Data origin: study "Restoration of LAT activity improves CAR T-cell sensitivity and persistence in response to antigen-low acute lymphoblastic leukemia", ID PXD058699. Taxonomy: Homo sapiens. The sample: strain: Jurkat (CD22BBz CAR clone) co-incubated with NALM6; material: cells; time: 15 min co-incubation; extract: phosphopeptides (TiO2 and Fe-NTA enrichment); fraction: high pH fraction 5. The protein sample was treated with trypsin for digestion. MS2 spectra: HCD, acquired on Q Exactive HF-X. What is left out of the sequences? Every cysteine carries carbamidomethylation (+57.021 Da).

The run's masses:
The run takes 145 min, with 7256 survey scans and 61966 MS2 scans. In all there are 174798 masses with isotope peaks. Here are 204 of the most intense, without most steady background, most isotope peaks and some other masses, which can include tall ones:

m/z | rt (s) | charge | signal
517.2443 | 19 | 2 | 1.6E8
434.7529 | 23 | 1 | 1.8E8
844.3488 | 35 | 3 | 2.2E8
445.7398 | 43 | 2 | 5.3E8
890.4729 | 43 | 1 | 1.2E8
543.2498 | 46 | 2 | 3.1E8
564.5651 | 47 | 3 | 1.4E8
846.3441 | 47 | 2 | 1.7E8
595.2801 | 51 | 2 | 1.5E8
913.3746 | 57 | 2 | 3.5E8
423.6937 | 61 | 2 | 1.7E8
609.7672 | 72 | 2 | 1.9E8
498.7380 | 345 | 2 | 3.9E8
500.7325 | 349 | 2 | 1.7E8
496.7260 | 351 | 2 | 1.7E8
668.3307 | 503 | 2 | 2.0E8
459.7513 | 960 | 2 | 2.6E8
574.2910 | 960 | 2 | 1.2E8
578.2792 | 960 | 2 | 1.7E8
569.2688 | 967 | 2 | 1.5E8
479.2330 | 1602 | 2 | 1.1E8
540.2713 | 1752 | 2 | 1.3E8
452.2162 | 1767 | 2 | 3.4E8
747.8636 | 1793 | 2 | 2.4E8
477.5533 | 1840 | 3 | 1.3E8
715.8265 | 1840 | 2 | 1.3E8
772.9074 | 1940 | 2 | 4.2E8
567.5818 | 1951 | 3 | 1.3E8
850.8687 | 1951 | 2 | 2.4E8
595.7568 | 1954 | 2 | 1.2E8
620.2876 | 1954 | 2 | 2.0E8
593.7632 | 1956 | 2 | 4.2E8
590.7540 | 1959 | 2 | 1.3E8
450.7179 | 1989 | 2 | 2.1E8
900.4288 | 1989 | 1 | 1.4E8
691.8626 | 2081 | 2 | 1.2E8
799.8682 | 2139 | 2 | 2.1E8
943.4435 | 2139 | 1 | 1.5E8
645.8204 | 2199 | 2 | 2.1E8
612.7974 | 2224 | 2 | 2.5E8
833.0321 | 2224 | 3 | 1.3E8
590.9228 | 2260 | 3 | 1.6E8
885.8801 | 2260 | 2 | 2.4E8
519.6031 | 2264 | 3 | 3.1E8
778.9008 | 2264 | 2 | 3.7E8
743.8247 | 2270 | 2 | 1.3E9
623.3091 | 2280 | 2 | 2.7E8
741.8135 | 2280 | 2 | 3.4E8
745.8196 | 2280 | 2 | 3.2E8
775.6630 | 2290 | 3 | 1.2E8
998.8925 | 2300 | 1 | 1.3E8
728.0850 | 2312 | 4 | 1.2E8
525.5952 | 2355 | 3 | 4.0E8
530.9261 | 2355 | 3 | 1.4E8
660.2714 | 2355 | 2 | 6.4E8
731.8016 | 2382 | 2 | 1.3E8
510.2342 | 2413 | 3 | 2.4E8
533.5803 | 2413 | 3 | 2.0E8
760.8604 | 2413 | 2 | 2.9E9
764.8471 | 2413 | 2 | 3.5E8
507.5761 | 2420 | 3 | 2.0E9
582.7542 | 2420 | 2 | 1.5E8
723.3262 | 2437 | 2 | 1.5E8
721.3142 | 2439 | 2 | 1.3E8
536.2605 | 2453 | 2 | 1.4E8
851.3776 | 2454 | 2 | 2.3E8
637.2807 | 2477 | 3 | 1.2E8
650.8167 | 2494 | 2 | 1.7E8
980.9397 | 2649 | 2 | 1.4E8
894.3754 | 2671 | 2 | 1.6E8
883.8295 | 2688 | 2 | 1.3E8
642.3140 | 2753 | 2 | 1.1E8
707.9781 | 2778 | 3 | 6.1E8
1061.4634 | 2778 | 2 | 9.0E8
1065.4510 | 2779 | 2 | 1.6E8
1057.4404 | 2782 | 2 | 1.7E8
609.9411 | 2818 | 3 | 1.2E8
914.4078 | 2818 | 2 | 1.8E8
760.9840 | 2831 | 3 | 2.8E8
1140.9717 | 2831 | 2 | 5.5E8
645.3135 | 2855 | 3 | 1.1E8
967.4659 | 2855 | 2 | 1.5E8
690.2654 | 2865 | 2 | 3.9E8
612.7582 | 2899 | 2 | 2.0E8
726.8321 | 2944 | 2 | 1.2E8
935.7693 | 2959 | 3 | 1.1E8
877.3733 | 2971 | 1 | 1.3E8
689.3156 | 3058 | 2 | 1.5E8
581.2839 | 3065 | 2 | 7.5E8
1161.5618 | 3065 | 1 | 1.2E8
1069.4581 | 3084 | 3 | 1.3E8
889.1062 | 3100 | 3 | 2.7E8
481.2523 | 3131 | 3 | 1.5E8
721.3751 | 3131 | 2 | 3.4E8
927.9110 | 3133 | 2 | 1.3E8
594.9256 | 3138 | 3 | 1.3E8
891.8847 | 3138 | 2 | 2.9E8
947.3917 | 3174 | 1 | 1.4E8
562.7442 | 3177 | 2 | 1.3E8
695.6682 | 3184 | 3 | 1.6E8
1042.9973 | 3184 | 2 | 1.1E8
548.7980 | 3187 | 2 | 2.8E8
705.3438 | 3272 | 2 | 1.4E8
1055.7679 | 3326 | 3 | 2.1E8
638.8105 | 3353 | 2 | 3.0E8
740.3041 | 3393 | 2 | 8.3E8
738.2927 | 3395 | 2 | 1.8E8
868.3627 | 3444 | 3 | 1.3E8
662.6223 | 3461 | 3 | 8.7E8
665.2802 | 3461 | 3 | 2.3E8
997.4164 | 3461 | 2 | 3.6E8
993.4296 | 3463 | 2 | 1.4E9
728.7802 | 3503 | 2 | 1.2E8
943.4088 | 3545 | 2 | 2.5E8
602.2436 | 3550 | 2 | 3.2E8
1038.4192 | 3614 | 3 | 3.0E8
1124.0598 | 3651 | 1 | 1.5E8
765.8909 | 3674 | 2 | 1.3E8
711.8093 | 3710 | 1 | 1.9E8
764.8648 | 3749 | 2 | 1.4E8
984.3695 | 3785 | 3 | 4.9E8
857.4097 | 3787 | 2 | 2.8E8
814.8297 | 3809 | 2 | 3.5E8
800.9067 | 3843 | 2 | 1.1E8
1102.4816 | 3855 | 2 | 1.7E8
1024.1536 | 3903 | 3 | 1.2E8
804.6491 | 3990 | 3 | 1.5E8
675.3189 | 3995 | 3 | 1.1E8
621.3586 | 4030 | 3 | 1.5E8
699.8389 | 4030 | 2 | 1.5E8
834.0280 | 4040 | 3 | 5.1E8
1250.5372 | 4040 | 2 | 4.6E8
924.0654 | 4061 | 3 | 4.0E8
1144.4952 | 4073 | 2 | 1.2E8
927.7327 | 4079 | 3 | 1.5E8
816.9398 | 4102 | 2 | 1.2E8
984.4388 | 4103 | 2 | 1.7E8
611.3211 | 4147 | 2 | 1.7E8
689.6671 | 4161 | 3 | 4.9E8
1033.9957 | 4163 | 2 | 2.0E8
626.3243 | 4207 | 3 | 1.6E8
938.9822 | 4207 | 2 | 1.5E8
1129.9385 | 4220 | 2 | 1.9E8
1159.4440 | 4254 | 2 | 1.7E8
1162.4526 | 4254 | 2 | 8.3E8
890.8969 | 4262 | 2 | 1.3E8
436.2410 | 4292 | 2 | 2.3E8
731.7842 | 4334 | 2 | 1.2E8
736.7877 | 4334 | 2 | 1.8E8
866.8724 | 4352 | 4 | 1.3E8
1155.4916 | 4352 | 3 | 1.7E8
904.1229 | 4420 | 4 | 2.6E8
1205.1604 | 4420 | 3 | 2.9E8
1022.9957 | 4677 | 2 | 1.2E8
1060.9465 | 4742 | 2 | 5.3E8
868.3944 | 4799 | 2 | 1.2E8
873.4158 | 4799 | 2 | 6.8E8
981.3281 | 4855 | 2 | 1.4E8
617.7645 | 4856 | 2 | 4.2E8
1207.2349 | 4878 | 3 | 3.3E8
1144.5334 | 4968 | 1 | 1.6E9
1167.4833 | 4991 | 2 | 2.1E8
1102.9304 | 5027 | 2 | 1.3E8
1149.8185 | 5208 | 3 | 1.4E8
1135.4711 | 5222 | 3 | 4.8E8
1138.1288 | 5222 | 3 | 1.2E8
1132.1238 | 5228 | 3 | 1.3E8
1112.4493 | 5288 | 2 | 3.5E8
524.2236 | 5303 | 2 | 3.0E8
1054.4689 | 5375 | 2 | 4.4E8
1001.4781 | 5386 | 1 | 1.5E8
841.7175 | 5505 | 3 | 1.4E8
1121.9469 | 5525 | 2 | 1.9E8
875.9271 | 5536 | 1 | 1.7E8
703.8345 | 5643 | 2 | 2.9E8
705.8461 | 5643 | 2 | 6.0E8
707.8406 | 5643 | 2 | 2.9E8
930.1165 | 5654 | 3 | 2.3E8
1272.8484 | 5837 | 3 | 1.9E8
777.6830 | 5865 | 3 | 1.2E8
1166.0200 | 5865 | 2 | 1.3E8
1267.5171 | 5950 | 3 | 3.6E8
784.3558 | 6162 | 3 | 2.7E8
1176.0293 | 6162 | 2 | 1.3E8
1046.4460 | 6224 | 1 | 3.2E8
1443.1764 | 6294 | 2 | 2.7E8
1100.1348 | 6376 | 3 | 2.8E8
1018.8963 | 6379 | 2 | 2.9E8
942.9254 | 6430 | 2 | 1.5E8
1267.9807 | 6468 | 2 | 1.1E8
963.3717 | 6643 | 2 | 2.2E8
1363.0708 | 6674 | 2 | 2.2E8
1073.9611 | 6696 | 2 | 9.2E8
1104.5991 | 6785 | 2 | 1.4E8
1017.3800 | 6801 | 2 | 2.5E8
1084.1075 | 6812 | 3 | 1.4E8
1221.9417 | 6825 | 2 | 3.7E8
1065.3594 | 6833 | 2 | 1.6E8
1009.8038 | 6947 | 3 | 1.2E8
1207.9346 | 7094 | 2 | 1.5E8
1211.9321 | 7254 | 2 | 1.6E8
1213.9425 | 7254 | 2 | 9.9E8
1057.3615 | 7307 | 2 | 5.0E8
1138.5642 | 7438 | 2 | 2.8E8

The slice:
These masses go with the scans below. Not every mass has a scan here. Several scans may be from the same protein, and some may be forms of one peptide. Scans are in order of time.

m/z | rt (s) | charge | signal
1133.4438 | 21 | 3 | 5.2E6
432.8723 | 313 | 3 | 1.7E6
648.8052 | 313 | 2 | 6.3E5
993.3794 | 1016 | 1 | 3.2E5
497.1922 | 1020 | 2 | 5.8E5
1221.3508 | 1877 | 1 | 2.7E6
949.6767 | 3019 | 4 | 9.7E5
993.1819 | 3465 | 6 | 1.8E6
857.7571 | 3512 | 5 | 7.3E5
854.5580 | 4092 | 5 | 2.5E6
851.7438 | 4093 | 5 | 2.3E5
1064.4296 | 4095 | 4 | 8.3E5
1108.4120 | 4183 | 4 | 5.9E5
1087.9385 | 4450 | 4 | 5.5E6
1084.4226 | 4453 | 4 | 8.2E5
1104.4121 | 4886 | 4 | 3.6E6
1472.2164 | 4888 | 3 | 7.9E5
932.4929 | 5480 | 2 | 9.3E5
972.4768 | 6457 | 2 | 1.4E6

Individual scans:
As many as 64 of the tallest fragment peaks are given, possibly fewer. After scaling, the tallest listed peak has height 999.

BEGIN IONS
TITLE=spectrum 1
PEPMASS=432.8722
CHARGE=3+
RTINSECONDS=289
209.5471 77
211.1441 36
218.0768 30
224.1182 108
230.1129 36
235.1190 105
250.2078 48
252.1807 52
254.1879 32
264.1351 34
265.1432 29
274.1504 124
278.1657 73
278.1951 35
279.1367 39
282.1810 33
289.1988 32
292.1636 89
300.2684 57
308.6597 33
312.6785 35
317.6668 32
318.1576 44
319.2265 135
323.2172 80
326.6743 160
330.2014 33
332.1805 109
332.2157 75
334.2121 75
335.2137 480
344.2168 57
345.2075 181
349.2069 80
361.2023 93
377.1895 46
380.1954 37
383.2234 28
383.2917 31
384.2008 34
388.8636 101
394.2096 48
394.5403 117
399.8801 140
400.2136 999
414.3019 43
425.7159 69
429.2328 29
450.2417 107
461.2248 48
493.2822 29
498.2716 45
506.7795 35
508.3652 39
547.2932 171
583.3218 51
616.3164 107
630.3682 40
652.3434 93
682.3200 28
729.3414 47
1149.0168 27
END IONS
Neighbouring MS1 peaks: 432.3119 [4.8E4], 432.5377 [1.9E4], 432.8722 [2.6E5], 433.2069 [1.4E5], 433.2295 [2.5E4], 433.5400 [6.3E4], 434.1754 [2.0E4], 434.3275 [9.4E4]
Proposed peptides: {"WR(+6)PHS(ph)PDGPR(+6)": "confident, 99%"}
Assigned peaks: precursor-H3PO4+++ at 400.2136; y3 at 335.2137; y5 at 547.2932; b5-H3PO4++ at 326.6743; y5++ at 274.1504; b2-NH3 at 332.1805; y6-H3PO4 at 616.3164; y4 at 450.2417; internal PH at 235.1190; b5-H3PO4 at 652.3434; b4++ at 292.1636; b2 at 349.2069; y8-H3PO4++ at 425.7159; b4 at 583.3218; b8-H3PO4++ at 461.2248; y7-H3PO4++ at 377.1895; y2 at 278.1951; y9-H3PO4++ at 506.7795; y6-H3PO4++ at 308.6597; y5-H2O++ at 265.1432; b3-NH3 at 429.2328

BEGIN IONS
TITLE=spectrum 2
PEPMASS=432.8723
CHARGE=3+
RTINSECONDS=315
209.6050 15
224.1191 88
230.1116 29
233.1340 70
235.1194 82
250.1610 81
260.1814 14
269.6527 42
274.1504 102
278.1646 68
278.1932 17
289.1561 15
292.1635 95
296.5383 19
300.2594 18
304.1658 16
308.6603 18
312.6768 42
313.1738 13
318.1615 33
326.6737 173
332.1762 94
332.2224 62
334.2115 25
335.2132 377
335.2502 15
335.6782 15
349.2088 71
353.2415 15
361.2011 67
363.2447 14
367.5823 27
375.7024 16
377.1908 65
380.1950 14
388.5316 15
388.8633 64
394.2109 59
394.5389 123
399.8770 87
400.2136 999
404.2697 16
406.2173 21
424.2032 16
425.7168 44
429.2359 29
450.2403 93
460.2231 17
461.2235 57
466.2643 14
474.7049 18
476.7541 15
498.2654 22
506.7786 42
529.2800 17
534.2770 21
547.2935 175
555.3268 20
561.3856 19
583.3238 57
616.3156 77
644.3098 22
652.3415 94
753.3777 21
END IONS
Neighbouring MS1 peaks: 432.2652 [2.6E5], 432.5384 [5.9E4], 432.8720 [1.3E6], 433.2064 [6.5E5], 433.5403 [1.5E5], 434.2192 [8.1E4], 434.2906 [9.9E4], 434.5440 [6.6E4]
The same precursor as scan 1 and at about the same time. The peaks in common include scan 1's b2, b4, b4++, y2, y3, y4, y5 and y5++.
Proposed peptides: {"WR(+6)PHS(ph)PDGPR(+6)": "confident, 99%"}
Assigned peaks: precursor-H3PO4+++ at 400.2136; y3 at 335.2132; y5 at 547.2935; b5-H3PO4++ at 326.6737; y5++ at 274.1504; b4++ at 292.1635; b5-H3PO4 at 652.3415; y4 at 450.2403; internal PH at 235.1194; y6-H3PO4 at 616.3156; b2 at 349.2088; y7-H3PO4++ at 377.1908; b8-H3PO4++ at 461.2235; b4 at 583.3238; y8-H3PO4++ at 425.7168; y9-H3PO4++ at 506.7786; b3-NH3 at 429.2359; y7-H3PO4 at 753.3777; a4 at 555.3268; y8++ at 474.7049; y6-H3PO4++ at 308.6603; y5-H2O at 529.2800; y2 at 278.1932; y2-H2O at 260.1814

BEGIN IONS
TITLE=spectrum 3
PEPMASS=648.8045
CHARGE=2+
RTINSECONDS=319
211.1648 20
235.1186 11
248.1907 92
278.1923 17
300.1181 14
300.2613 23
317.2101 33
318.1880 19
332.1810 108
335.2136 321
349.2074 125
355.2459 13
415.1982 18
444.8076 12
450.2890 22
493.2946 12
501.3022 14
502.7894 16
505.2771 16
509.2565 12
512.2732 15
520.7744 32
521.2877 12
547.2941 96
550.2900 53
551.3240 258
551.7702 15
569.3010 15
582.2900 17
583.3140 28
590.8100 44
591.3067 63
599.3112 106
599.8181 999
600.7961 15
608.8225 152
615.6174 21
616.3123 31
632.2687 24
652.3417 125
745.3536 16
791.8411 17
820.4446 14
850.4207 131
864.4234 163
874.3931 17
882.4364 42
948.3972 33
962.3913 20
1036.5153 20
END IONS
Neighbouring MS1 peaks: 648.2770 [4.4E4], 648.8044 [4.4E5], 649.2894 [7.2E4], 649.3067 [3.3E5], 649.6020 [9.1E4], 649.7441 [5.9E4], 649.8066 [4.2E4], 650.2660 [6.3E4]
Same neutral mass as scan 1, in a different charge state and at about the same time. Recurring here: that scan's b2, b4, y2, y3 and y5.
Proposed peptides: {"WR(+6)PHS(ph)PDGPR(+6)": "confident, 99%"}
Assigned peaks: precursor-H3PO4++ at 599.8181; y3 at 335.2136; b7-H3PO4 at 864.4234; y8-H3PO4 at 850.4207; b5-H3PO4 at 652.3417; b2 at 349.2074; b2-NH3 at 332.1810; y5 at 547.2941; y8 at 948.3972; y6-H3PO4 at 616.3123; b4 at 583.3140; b7 at 962.3913; y3-NH3 at 318.1880; y2 at 278.1923; internal PH at 235.1186

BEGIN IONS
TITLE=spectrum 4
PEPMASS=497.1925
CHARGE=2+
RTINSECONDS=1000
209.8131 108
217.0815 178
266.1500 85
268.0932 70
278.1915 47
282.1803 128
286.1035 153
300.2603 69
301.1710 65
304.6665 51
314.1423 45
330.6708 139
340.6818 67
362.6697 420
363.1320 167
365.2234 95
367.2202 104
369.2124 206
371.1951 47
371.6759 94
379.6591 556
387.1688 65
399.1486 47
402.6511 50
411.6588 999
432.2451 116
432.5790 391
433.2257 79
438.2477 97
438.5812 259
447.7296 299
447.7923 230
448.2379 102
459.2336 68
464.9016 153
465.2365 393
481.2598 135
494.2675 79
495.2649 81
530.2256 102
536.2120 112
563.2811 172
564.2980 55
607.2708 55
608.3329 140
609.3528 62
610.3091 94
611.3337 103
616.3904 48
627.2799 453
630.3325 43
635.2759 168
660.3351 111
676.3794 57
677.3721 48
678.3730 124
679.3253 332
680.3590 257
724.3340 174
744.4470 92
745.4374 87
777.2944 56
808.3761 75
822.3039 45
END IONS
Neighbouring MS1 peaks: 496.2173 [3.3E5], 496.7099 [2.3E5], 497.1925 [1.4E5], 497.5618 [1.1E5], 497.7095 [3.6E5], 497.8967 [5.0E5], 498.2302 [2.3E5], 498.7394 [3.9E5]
Proposed peptides: {"SES(ph)ENWR(+6)": "fairly confident, 85%", "none of these": "doubtful, 15%"}
Assigned peaks: y5-H3PO4 at 679.3253; b2 at 217.0815; b3-H3PO4 at 286.1035; y3 at 481.2598; y2 at 367.2202; y4 at 610.3091; y6-H3PO4 at 808.3761; y5 at 777.2944

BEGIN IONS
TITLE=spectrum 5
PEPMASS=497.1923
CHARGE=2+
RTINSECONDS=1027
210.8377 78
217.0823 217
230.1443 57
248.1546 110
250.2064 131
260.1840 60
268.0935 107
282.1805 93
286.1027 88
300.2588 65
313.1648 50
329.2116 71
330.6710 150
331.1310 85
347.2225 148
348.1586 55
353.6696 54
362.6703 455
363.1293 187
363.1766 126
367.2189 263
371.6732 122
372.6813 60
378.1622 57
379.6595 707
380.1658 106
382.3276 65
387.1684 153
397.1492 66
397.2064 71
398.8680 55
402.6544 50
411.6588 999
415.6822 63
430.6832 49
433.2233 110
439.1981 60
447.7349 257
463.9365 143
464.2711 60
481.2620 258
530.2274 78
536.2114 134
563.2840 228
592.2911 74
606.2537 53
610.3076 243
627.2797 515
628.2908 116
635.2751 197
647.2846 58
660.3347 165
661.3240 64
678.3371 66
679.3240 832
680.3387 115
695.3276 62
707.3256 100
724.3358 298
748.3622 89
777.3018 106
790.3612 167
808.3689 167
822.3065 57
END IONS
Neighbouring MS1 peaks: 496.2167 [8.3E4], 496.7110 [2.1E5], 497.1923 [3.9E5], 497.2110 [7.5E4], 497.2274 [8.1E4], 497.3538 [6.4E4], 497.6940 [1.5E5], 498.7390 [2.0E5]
Same precursor as scan 4 and at about the same time. The peaks in common include that scan's b2, y2, y3, y4 and y5.
Proposed peptides: {"SES(ph)ENWR(+6)": "confident, 99%"}
Assigned peaks: y5-H3PO4 at 679.3240; y2 at 367.2189; y3 at 481.2620; y4 at 610.3076; b2 at 217.0823; y6-H3PO4 at 808.3689; y5 at 777.3018; b3-H3PO4 at 286.1027; y4-H2O at 592.2911

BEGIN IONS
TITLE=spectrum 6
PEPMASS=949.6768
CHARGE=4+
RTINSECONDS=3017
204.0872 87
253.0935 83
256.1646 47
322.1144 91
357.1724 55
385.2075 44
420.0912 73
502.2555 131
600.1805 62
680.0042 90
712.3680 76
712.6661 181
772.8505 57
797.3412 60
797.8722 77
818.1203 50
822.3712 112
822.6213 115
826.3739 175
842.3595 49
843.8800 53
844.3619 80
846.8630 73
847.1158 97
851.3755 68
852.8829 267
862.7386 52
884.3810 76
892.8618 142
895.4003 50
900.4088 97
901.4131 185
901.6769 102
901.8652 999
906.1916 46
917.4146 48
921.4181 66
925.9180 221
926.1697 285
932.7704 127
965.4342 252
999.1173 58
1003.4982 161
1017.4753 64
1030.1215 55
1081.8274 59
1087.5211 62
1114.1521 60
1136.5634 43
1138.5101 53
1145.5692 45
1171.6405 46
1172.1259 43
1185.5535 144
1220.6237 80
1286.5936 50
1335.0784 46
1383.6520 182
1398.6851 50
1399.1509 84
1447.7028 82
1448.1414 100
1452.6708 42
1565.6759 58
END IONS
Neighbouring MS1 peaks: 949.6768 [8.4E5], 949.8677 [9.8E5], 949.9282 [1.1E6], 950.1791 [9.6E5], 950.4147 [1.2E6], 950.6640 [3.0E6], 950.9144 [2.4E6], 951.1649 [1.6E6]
Proposed peptides: {"VGVEASEET(ph)PQTSSSSAR(+6)PGTPSDHQSQEASQFER(+6)": "doubtful, 10%", "VGVEASEETPQTSSSSAR(+6)PGT(ph)PSDHQSQEASQFER(+6)": "doubtful, 10%", "VGVEASEETPQTSS(ph)SSAR(+6)PGTPSDHQSQEASQFER(+6)": "doubtful, 5%", "VGVEASEETPQTSSS(ph)SAR(+6)PGTPSDHQSQEASQFER(+6)": "doubtful, 5%", "none of these": "leaning, 70%"}
Assigned peaks (top candidate): y14++ at 826.3739; y26-NH3++ at 1399.1509; y9 at 1087.5211; y30+++ at 1114.1521; y27+++ at 999.1173; y24-NH3++ at 1286.5936; b3 at 256.1646; b4 at 385.2075

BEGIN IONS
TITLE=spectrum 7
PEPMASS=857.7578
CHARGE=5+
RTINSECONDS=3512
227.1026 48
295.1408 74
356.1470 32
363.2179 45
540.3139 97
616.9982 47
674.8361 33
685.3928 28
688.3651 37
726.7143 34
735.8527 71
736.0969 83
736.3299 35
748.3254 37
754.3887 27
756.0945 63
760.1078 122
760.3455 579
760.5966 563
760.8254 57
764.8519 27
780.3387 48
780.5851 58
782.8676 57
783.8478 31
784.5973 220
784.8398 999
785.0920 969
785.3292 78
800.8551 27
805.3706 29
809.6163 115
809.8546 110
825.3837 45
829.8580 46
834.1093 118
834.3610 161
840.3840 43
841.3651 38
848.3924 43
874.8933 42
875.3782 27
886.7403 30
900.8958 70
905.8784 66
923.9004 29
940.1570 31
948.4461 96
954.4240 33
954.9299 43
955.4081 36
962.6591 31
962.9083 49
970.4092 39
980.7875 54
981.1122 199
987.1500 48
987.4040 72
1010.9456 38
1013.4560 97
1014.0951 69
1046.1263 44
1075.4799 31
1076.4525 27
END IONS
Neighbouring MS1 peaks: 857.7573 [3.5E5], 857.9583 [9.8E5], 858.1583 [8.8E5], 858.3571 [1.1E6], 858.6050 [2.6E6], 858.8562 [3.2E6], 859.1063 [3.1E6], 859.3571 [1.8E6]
Proposed peptides: {"EPIPEEQEM(ox)DFR(+6)PVDEGEECS(ph)DSEGSHNEEAK(+4)EPDK(+4)": "tentative, 55%", "none of these": "tentative, 45%"}
Assigned peaks: y14++ at 782.8676; b2 at 227.1026; y3 at 363.2179; y15++ at 840.3840; y16-H3PO4++ at 874.8933; b17++ at 1010.9456; y12++ at 674.8361; b18++ at 1075.4799; b7-H2O at 805.3706; y16++ at 923.9004

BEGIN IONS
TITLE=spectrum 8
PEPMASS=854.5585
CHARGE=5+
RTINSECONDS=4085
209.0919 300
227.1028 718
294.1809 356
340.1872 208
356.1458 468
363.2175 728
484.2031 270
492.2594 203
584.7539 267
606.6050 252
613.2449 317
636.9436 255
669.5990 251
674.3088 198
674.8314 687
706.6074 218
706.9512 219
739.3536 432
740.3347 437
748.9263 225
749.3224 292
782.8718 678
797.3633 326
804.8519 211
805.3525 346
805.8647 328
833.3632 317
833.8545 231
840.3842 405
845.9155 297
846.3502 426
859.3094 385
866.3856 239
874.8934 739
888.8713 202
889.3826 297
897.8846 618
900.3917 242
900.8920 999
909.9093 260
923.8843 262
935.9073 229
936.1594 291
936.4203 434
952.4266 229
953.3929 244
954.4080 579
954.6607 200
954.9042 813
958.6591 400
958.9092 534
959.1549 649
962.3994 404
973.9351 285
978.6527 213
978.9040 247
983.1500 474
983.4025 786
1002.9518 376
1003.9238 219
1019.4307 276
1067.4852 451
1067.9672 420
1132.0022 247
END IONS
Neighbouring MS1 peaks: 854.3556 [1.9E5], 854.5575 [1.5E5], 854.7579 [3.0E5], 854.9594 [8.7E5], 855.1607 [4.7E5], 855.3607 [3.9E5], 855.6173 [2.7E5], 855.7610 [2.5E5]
Proposed peptides: {"EPIPEEQEMDFR(+6)PVDEGEECS(ph)DSEGSHNEEAK(+4)EPDK(+4)": "fairly confident, 85%", "none of these": "doubtful, 15%"}
Assigned peaks: y17-H3PO4++ at 954.9042; y16-H3PO4++ at 874.8934; y3 at 363.2175; b2 at 227.1028; y12++ at 674.8314; y14++ at 782.8718; internal PEE at 356.1458; y13++ at 739.3536; y15++ at 840.3842; b17++ at 1002.9518; internal PEEQE at 613.2449; b2-H2O at 209.0919; y18-H3PO4++ at 1019.4307; internal PEEQ at 484.2031; y16++ at 923.8843; y17+++ at 669.5990; b19++ at 1132.0022; b8 at 952.4266; b3 at 340.1872; y4 at 492.2594

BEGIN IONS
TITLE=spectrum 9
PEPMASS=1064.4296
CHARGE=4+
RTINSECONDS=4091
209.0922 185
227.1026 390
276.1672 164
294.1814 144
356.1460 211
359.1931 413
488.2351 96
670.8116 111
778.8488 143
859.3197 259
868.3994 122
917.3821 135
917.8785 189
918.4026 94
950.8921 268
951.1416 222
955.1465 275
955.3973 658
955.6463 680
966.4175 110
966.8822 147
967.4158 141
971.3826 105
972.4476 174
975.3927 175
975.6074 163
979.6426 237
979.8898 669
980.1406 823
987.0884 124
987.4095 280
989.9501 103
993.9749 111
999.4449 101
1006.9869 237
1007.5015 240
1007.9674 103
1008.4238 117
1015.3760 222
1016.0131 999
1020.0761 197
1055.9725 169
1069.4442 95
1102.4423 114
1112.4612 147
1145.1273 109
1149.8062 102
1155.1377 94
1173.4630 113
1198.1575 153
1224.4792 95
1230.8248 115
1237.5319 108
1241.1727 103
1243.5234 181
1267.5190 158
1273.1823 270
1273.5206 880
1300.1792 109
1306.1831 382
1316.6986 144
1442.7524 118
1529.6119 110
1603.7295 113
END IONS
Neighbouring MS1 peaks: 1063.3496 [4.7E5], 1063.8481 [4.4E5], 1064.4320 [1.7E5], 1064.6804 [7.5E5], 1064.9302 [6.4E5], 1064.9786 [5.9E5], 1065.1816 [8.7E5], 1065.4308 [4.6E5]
Proposed peptides: {"EPIPEEQEMDFRPVDEGEECS(ph)DSEGSHNEEAKEPDK": "tentative, 50%", "EPIPEEQEMDFRPVDEGEECSDS(ph)EGSHNEEAKEPDK": "doubtful, 5%", "none of these": "tentative, 45%"}
Assigned peaks (top candidate): y3 at 359.1931; b2 at 227.1026; y17-H3PO4++ at 950.8921; b2-H2O at 209.0922; b21-H3PO4++ at 1243.5234; y14++ at 778.8488; y12++ at 670.8116; y4 at 488.2351

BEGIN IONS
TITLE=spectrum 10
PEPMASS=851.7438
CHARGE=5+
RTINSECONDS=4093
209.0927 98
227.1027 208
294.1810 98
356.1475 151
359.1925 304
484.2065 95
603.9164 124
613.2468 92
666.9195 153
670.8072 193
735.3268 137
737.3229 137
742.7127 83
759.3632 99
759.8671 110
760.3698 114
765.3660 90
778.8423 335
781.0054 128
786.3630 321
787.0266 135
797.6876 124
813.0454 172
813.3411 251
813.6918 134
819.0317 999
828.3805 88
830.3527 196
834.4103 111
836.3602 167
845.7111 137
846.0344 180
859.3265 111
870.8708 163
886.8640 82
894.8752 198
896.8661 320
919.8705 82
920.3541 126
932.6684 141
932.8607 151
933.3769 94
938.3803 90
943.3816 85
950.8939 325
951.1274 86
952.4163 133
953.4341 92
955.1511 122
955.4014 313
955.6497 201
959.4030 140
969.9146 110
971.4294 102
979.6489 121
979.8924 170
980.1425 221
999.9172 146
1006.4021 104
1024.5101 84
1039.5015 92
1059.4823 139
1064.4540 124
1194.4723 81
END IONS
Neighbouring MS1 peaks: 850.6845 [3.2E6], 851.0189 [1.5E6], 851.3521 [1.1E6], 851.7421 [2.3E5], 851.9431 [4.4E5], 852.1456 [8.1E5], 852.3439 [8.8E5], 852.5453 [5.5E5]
Proposed peptides: {"EPIPEEQEMDFRPVDEGEECS(ph)DSEGSHNEEAKEPDK": "fairly confident, 85%", "EPIPEEQEMDFRPVDEGEECSDS(ph)EGSHNEEAKEPDK": "doubtful, 5%"}
Assigned peaks (top candidate): y14++ at 778.8423; y17-H3PO4++ at 950.8939; y3 at 359.1925; b2 at 227.1027; y12++ at 670.8072; y15++ at 836.3602; y16-H3PO4++ at 870.8708; y17+++ at 666.9195; internal PEE at 356.1475; y9 at 1059.4823; y13++ at 735.3268; b8 at 952.4163; b18++ at 1064.4540; b16++ at 971.4294; b2-H2O at 209.0927; internal PEEQ at 484.2065; internal PEEQE at 613.2468; y16++ at 919.8705

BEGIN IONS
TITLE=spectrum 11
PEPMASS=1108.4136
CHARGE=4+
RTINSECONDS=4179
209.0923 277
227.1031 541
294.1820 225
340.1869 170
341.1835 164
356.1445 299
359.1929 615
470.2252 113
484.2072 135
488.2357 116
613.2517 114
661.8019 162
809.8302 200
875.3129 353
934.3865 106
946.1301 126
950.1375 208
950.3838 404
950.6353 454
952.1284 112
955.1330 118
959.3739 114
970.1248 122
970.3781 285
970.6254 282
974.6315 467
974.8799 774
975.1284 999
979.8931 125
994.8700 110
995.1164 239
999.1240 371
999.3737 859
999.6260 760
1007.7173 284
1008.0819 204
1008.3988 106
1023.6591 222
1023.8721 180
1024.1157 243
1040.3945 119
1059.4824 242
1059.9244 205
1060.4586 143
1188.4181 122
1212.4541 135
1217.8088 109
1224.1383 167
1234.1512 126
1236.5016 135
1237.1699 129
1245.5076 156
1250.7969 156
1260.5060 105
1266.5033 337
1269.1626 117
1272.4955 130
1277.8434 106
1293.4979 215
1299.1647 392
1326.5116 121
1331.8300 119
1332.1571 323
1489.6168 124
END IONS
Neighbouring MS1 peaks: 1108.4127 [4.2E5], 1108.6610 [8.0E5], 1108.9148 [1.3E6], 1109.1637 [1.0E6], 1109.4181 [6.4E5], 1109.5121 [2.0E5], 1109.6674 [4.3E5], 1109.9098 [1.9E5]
Proposed peptides: {"EPIPEEQEM(ox)DFRPVDEGEECS(ph)DS(ph)EGS(ph)HNEEAKEPDK": "leaning, 70%", "none of these": "doubtful, 30%"}
Assigned peaks: y3 at 359.1929; b2 at 227.1031; b2-H2O at 209.0923; y14-H3PO4++ at 809.8302; b3 at 340.1869; y3-H2O at 341.1835; y12-H3PO4++ at 661.8019; y4 at 488.2357; y4-H2O at 470.2252

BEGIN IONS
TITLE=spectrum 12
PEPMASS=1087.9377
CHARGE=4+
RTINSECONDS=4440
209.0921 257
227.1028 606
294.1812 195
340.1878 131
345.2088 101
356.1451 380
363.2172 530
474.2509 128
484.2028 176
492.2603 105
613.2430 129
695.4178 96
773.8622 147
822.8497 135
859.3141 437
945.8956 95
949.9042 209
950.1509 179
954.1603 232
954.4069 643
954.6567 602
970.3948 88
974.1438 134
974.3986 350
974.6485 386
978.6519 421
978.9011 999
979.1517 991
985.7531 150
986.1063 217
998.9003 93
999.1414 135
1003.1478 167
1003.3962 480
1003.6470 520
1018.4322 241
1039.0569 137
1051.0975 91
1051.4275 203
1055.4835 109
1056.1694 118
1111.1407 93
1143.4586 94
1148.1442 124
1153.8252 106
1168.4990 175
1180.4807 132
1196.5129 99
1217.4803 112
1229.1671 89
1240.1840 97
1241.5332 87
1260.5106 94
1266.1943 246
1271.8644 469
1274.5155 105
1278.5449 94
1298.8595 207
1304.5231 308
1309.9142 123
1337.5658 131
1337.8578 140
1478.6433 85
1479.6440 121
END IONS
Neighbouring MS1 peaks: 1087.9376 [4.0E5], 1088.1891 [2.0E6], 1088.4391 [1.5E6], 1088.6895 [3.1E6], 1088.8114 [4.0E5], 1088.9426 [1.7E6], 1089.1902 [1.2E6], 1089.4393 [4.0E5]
Proposed peptides: {"EPIPEEQEMDFR(+6)PVDEGEECS(ph)DSEGS(ph)HNEEAK(+4)EPDK(+4)": "doubtful, 30%", "EPIPEEQEMDFR(+6)PVDEGEECS(ph)DS(ph)EGSHNEEAK(+4)EPDK(+4)": "doubtful, 30%", "none of these": "tentative, 40%"}
Assigned peaks (top candidate): b2 at 227.1028; y3 at 363.2172; y33++++ 2nd isotope at 1003.6470; y33++++ isotope at 1003.3962; b2-H2O at 209.0921; y26+++ isotope at 1051.4275; y33++++ at 1003.1478; y14-H3PO4++ at 773.8622; y14++ at 822.8497; b10-H2O at 1180.4807; b3 at 340.1878; y4-H2O at 474.2509; y4 at 492.2603; y3-H2O at 345.2088; y6 at 695.4178; y26+++ at 1051.0975

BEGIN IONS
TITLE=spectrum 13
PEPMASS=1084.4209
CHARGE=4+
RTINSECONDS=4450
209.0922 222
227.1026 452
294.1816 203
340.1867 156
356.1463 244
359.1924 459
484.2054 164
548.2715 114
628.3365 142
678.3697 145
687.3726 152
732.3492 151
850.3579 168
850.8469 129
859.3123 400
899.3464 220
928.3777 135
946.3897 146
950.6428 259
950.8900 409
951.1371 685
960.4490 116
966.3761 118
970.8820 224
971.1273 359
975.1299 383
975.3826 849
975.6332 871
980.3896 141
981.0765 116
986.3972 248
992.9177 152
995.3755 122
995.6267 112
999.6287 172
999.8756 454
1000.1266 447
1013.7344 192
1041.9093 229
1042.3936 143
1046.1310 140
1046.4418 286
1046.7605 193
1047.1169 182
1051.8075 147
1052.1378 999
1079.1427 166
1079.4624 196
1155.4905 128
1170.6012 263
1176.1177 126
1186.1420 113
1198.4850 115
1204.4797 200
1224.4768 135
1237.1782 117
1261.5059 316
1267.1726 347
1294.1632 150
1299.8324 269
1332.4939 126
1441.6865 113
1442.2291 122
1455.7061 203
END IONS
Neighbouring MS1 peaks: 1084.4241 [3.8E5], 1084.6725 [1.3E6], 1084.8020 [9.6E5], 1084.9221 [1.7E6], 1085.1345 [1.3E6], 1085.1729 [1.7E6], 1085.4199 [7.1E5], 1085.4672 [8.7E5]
Proposed peptides: {"EPIPEEQEMDFRPVDEGEECSDS(ph)EGS(ph)HNEEAKEPDK": "doubtful, 20%", "EPIPEEQEMDFRPVDEGEECS(ph)DS(ph)EGSHNEEAKEPDK": "doubtful, 20%", "EPIPEEQEMDFRPVDEGEECS(ph)DSEGS(ph)HNEEAKEPDK": "doubtful, 15%", "none of these": "tentative, 45%"}
Assigned peaks (top candidate): y3 at 359.1924; y33++++ isotope at 999.8756; b2 at 227.1026; y33++++ 2nd isotope at 1000.1266; b2-H2O at 209.0922; y33++++ at 999.6287; b3 at 340.1867; y6 at 687.3726; y33+++ at 1332.4939; b10 at 1198.4850; b5-H2O at 548.2715

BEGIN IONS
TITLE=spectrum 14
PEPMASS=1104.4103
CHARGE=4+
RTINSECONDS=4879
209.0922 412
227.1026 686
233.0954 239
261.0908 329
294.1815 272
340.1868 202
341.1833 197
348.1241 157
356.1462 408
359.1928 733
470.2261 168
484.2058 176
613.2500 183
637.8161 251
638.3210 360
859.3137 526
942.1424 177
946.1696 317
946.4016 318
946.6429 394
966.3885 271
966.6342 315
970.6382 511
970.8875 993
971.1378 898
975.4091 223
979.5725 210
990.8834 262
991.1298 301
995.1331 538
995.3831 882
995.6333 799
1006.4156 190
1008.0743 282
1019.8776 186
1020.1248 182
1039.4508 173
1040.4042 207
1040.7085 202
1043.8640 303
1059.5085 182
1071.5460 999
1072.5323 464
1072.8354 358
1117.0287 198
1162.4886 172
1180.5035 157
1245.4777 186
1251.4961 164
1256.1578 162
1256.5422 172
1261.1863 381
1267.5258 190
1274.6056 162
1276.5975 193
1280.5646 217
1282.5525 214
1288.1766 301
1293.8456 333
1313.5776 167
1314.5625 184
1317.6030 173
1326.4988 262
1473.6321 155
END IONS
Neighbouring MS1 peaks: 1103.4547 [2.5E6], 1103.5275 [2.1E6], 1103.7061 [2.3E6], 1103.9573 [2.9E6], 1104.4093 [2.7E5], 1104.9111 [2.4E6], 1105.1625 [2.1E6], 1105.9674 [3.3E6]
Proposed peptides: {"EPIPEEQEMDFRPVDEGEECS(ph)DS(ph)EGS(ph)HNEEAKEPDK": "doubtful, 35%", "none of these": "leaning, 65%"}
Assigned peaks: y3 at 359.1928; b2 at 227.1026; b2-H2O at 209.0922; b3 at 340.1868; y3-H2O at 341.1833; y9 at 1059.5085; y4-H2O at 470.2261; b10-H2O at 1180.5035

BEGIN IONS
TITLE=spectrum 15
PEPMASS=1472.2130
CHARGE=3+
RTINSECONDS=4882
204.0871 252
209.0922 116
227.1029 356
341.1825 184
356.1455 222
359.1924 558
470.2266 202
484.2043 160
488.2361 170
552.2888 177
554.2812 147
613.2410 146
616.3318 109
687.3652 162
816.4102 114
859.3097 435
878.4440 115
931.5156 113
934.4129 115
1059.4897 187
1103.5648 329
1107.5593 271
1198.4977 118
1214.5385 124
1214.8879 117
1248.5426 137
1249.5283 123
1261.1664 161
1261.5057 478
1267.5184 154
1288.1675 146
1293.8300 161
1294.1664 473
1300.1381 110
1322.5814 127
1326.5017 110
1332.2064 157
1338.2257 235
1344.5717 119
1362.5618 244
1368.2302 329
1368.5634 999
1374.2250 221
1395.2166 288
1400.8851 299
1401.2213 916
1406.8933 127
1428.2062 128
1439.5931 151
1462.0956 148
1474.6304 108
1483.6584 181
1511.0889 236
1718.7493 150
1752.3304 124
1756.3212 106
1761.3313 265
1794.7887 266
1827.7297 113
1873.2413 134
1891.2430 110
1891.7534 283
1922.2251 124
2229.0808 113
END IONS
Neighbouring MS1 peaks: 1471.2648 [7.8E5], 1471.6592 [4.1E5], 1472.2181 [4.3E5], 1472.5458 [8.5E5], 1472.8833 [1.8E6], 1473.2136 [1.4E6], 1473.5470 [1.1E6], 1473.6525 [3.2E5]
Relative to scan 10, the neutral mass is about 159.93 Da heavier. Recurring here: scan 10's b2, y3 and y9.
Proposed peptides: {"EPIPEEQEMDFRPVDEGEECS(ph)DS(ph)EGS(ph)HNEEAKEPDK": "leaning, 70%", "none of these": "doubtful, 30%"}
Assigned peaks: y3 at 359.1924; b2 at 227.1029; b15-H2O at 1794.7887; internal PEE at 356.1455; y4-H2O at 470.2266; y9 at 1059.4897; y3-H2O at 341.1825; b12-H2O at 1483.6584; y4 at 488.2361; y6 at 687.3652; internal PEEQ at 484.2043; b10 at 1198.4977; b2-H2O at 209.0922; b8-H2O at 934.4129; y7 at 816.4102; y5 at 616.3318

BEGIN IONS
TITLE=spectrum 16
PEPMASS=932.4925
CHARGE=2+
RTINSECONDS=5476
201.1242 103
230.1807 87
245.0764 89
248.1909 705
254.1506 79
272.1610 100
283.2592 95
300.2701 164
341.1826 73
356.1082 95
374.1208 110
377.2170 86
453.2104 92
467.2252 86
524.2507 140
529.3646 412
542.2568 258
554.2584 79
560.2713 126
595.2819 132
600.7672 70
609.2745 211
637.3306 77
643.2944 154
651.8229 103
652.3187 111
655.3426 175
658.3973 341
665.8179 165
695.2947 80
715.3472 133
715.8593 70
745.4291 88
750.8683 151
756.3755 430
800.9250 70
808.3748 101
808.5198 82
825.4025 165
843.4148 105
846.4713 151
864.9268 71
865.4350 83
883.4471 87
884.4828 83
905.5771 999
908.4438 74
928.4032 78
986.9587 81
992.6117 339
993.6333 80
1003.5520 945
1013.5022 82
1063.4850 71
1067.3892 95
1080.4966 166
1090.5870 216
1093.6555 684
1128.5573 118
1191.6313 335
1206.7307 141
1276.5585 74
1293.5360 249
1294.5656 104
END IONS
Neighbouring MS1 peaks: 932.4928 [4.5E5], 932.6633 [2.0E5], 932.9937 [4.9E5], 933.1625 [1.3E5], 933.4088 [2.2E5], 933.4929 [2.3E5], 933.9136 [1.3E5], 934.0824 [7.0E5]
Proposed peptides: {"ALSSGGSITSPPLS(ph)PALPK(+4)": "fairly confident, 90%"}
Assigned peaks: y9-H3PO4 at 905.5771; y9 at 1003.5520; y2 at 248.1909; y11-H3PO4 at 1093.6555; y5 at 529.3646; y10-H3PO4 at 992.6117; y11 at 1191.6313; b7-H2O at 542.2568; y10 at 1090.5870; b8-H2O at 655.3426; y12-H3PO4 at 1206.7307; b7 at 560.2713; b10-H2O at 843.4148; internal LS at 201.1242; b3 at 272.1610; y2-H2O at 230.1807; y8-H3PO4 at 808.5198; b3-H2O at 254.1506; b4-H2O at 341.1826

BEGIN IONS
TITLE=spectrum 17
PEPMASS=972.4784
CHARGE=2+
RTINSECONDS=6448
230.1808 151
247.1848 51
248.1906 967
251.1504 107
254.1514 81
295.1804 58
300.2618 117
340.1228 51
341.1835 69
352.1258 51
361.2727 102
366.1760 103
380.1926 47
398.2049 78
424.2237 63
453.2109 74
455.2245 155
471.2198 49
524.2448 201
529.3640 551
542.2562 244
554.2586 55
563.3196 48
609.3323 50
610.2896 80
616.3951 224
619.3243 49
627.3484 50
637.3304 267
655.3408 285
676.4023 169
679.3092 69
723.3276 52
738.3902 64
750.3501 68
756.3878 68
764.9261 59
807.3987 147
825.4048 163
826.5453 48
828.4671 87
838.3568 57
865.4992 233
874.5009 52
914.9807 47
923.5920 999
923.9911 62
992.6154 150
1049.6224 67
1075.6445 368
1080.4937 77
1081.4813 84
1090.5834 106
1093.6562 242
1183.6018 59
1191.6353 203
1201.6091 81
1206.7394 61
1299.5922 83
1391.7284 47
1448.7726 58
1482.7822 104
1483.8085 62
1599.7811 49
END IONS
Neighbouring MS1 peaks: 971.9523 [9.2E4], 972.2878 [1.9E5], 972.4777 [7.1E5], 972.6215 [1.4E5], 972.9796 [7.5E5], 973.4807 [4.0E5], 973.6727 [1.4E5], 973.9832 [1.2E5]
Relative to scan 16, the neutral mass is about 79.97 Da heavier. Recurring here: scan 16's y2, y5, y10 and y11. Shifted by that mass: that scan's b3 to 352.1258.
Proposed peptides: {"ALS(ph)SGGSITS(ph)PPLSPALPK(+4)": "fairly confident, 90%", "ALSS(ph)GGSITS(ph)PPLSPALPK(+4)": "doubtful, 10%"}
Assigned peaks (top candidate): y9 at 923.5920; y2 at 248.1906; y5 at 529.3640; b8-H3PO4 at 655.3408; b7-H3PO4 at 542.2562; y11-H3PO4 at 1093.6562; y6 at 616.3951; y11 at 1191.6353; b6-H3PO4 at 455.2245; y2-H2O at 230.1808; y10-H3PO4 at 992.6154; y10 at 1090.5834; y3 at 361.2727; b3-H3PO4 at 254.1514; b5-H3PO4 at 398.2049; b4-H3PO4 at 341.1835; b9-H3PO4 at 756.3878; y12-H3PO4 at 1206.7394; y14 at 1448.7726; b3 at 352.1258; y8 at 826.5453; internal PPLSPA at 563.3196; y13 at 1391.7284

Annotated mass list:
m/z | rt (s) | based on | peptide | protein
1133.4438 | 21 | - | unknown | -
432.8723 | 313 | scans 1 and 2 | WR(+6)PHS(ph)PDGPR(+6) | GIGYF2
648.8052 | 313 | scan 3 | WR(+6)PHS(ph)PDGPR(+6) | GIGYF2
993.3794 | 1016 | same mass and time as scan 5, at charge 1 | SES(ph)ENWR(+6) | GIGYF2
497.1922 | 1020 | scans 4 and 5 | SES(ph)ENWR(+6) | GIGYF2
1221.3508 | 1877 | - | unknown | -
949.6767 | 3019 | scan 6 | VGVEASEET(ph)PQTSSSSAR(+6)PGTPSDHQSQEASQFER(+6) (only a guess) | GIGYF2, if the peptide is right
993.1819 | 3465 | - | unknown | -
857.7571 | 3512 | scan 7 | EPIPEEQEM(ox)DFR(+6)PVDEGEECS(ph)DSEGSHNEEAK(+4)EPDK(+4) (uncertain) | GIGYF2, if the peptide is right
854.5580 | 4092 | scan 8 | EPIPEEQEMDFR(+6)PVDEGEECS(ph)DSEGSHNEEAK(+4)EPDK(+4) | GIGYF2
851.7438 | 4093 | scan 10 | EPIPEEQEMDFRPVDEGEECS(ph)DSEGSHNEEAKEPDK (site uncertain) | GIGYF2
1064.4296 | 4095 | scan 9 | EPIPEEQEMDFRPVDEGEECS(ph)DSEGSHNEEAKEPDK (uncertain) | GIGYF2, if the peptide is right
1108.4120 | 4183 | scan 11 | EPIPEEQEM(ox)DFRPVDEGEECS(ph)DS(ph)EGS(ph)HNEEAKEPDK (uncertain) | GIGYF2, if the peptide is right
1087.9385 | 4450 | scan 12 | EPIPEEQEMDFR(+6)PVDEGEECS(ph)DSEGS(ph)HNEEAK(+4)EPDK(+4) (only a guess) | GIGYF2, if the peptide is right
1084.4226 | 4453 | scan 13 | EPIPEEQEMDFRPVDEGEECSDS(ph)EGS(ph)HNEEAKEPDK (only a guess) | GIGYF2, if the peptide is right
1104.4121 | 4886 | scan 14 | EPIPEEQEMDFRPVDEGEECS(ph)DS(ph)EGS(ph)HNEEAKEPDK (only a guess) | GIGYF2, if the peptide is right
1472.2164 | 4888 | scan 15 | EPIPEEQEMDFRPVDEGEECS(ph)DS(ph)EGS(ph)HNEEAKEPDK (uncertain) | GIGYF2, if the peptide is right
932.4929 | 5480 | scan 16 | ALSSGGSITSPPLS(ph)PALPK(+4) | GIGYF2
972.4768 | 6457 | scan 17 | ALS(ph)SGGSITS(ph)PPLSPALPK(+4) (site uncertain) | GIGYF2

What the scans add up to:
- Scans 1, 2, 3, 4, 5, 8, 10, 16 and 17: 4 peptides of GRB10-interacting GYF protein 2 (GIGYF2, Q6Y7W6). These scans cover residues 17-35, 199-205, 232-241 and 315-350 of its 1299 residues. Scans 6, 7, 9, 11, 12, 13, 14 and 15 may belong here too.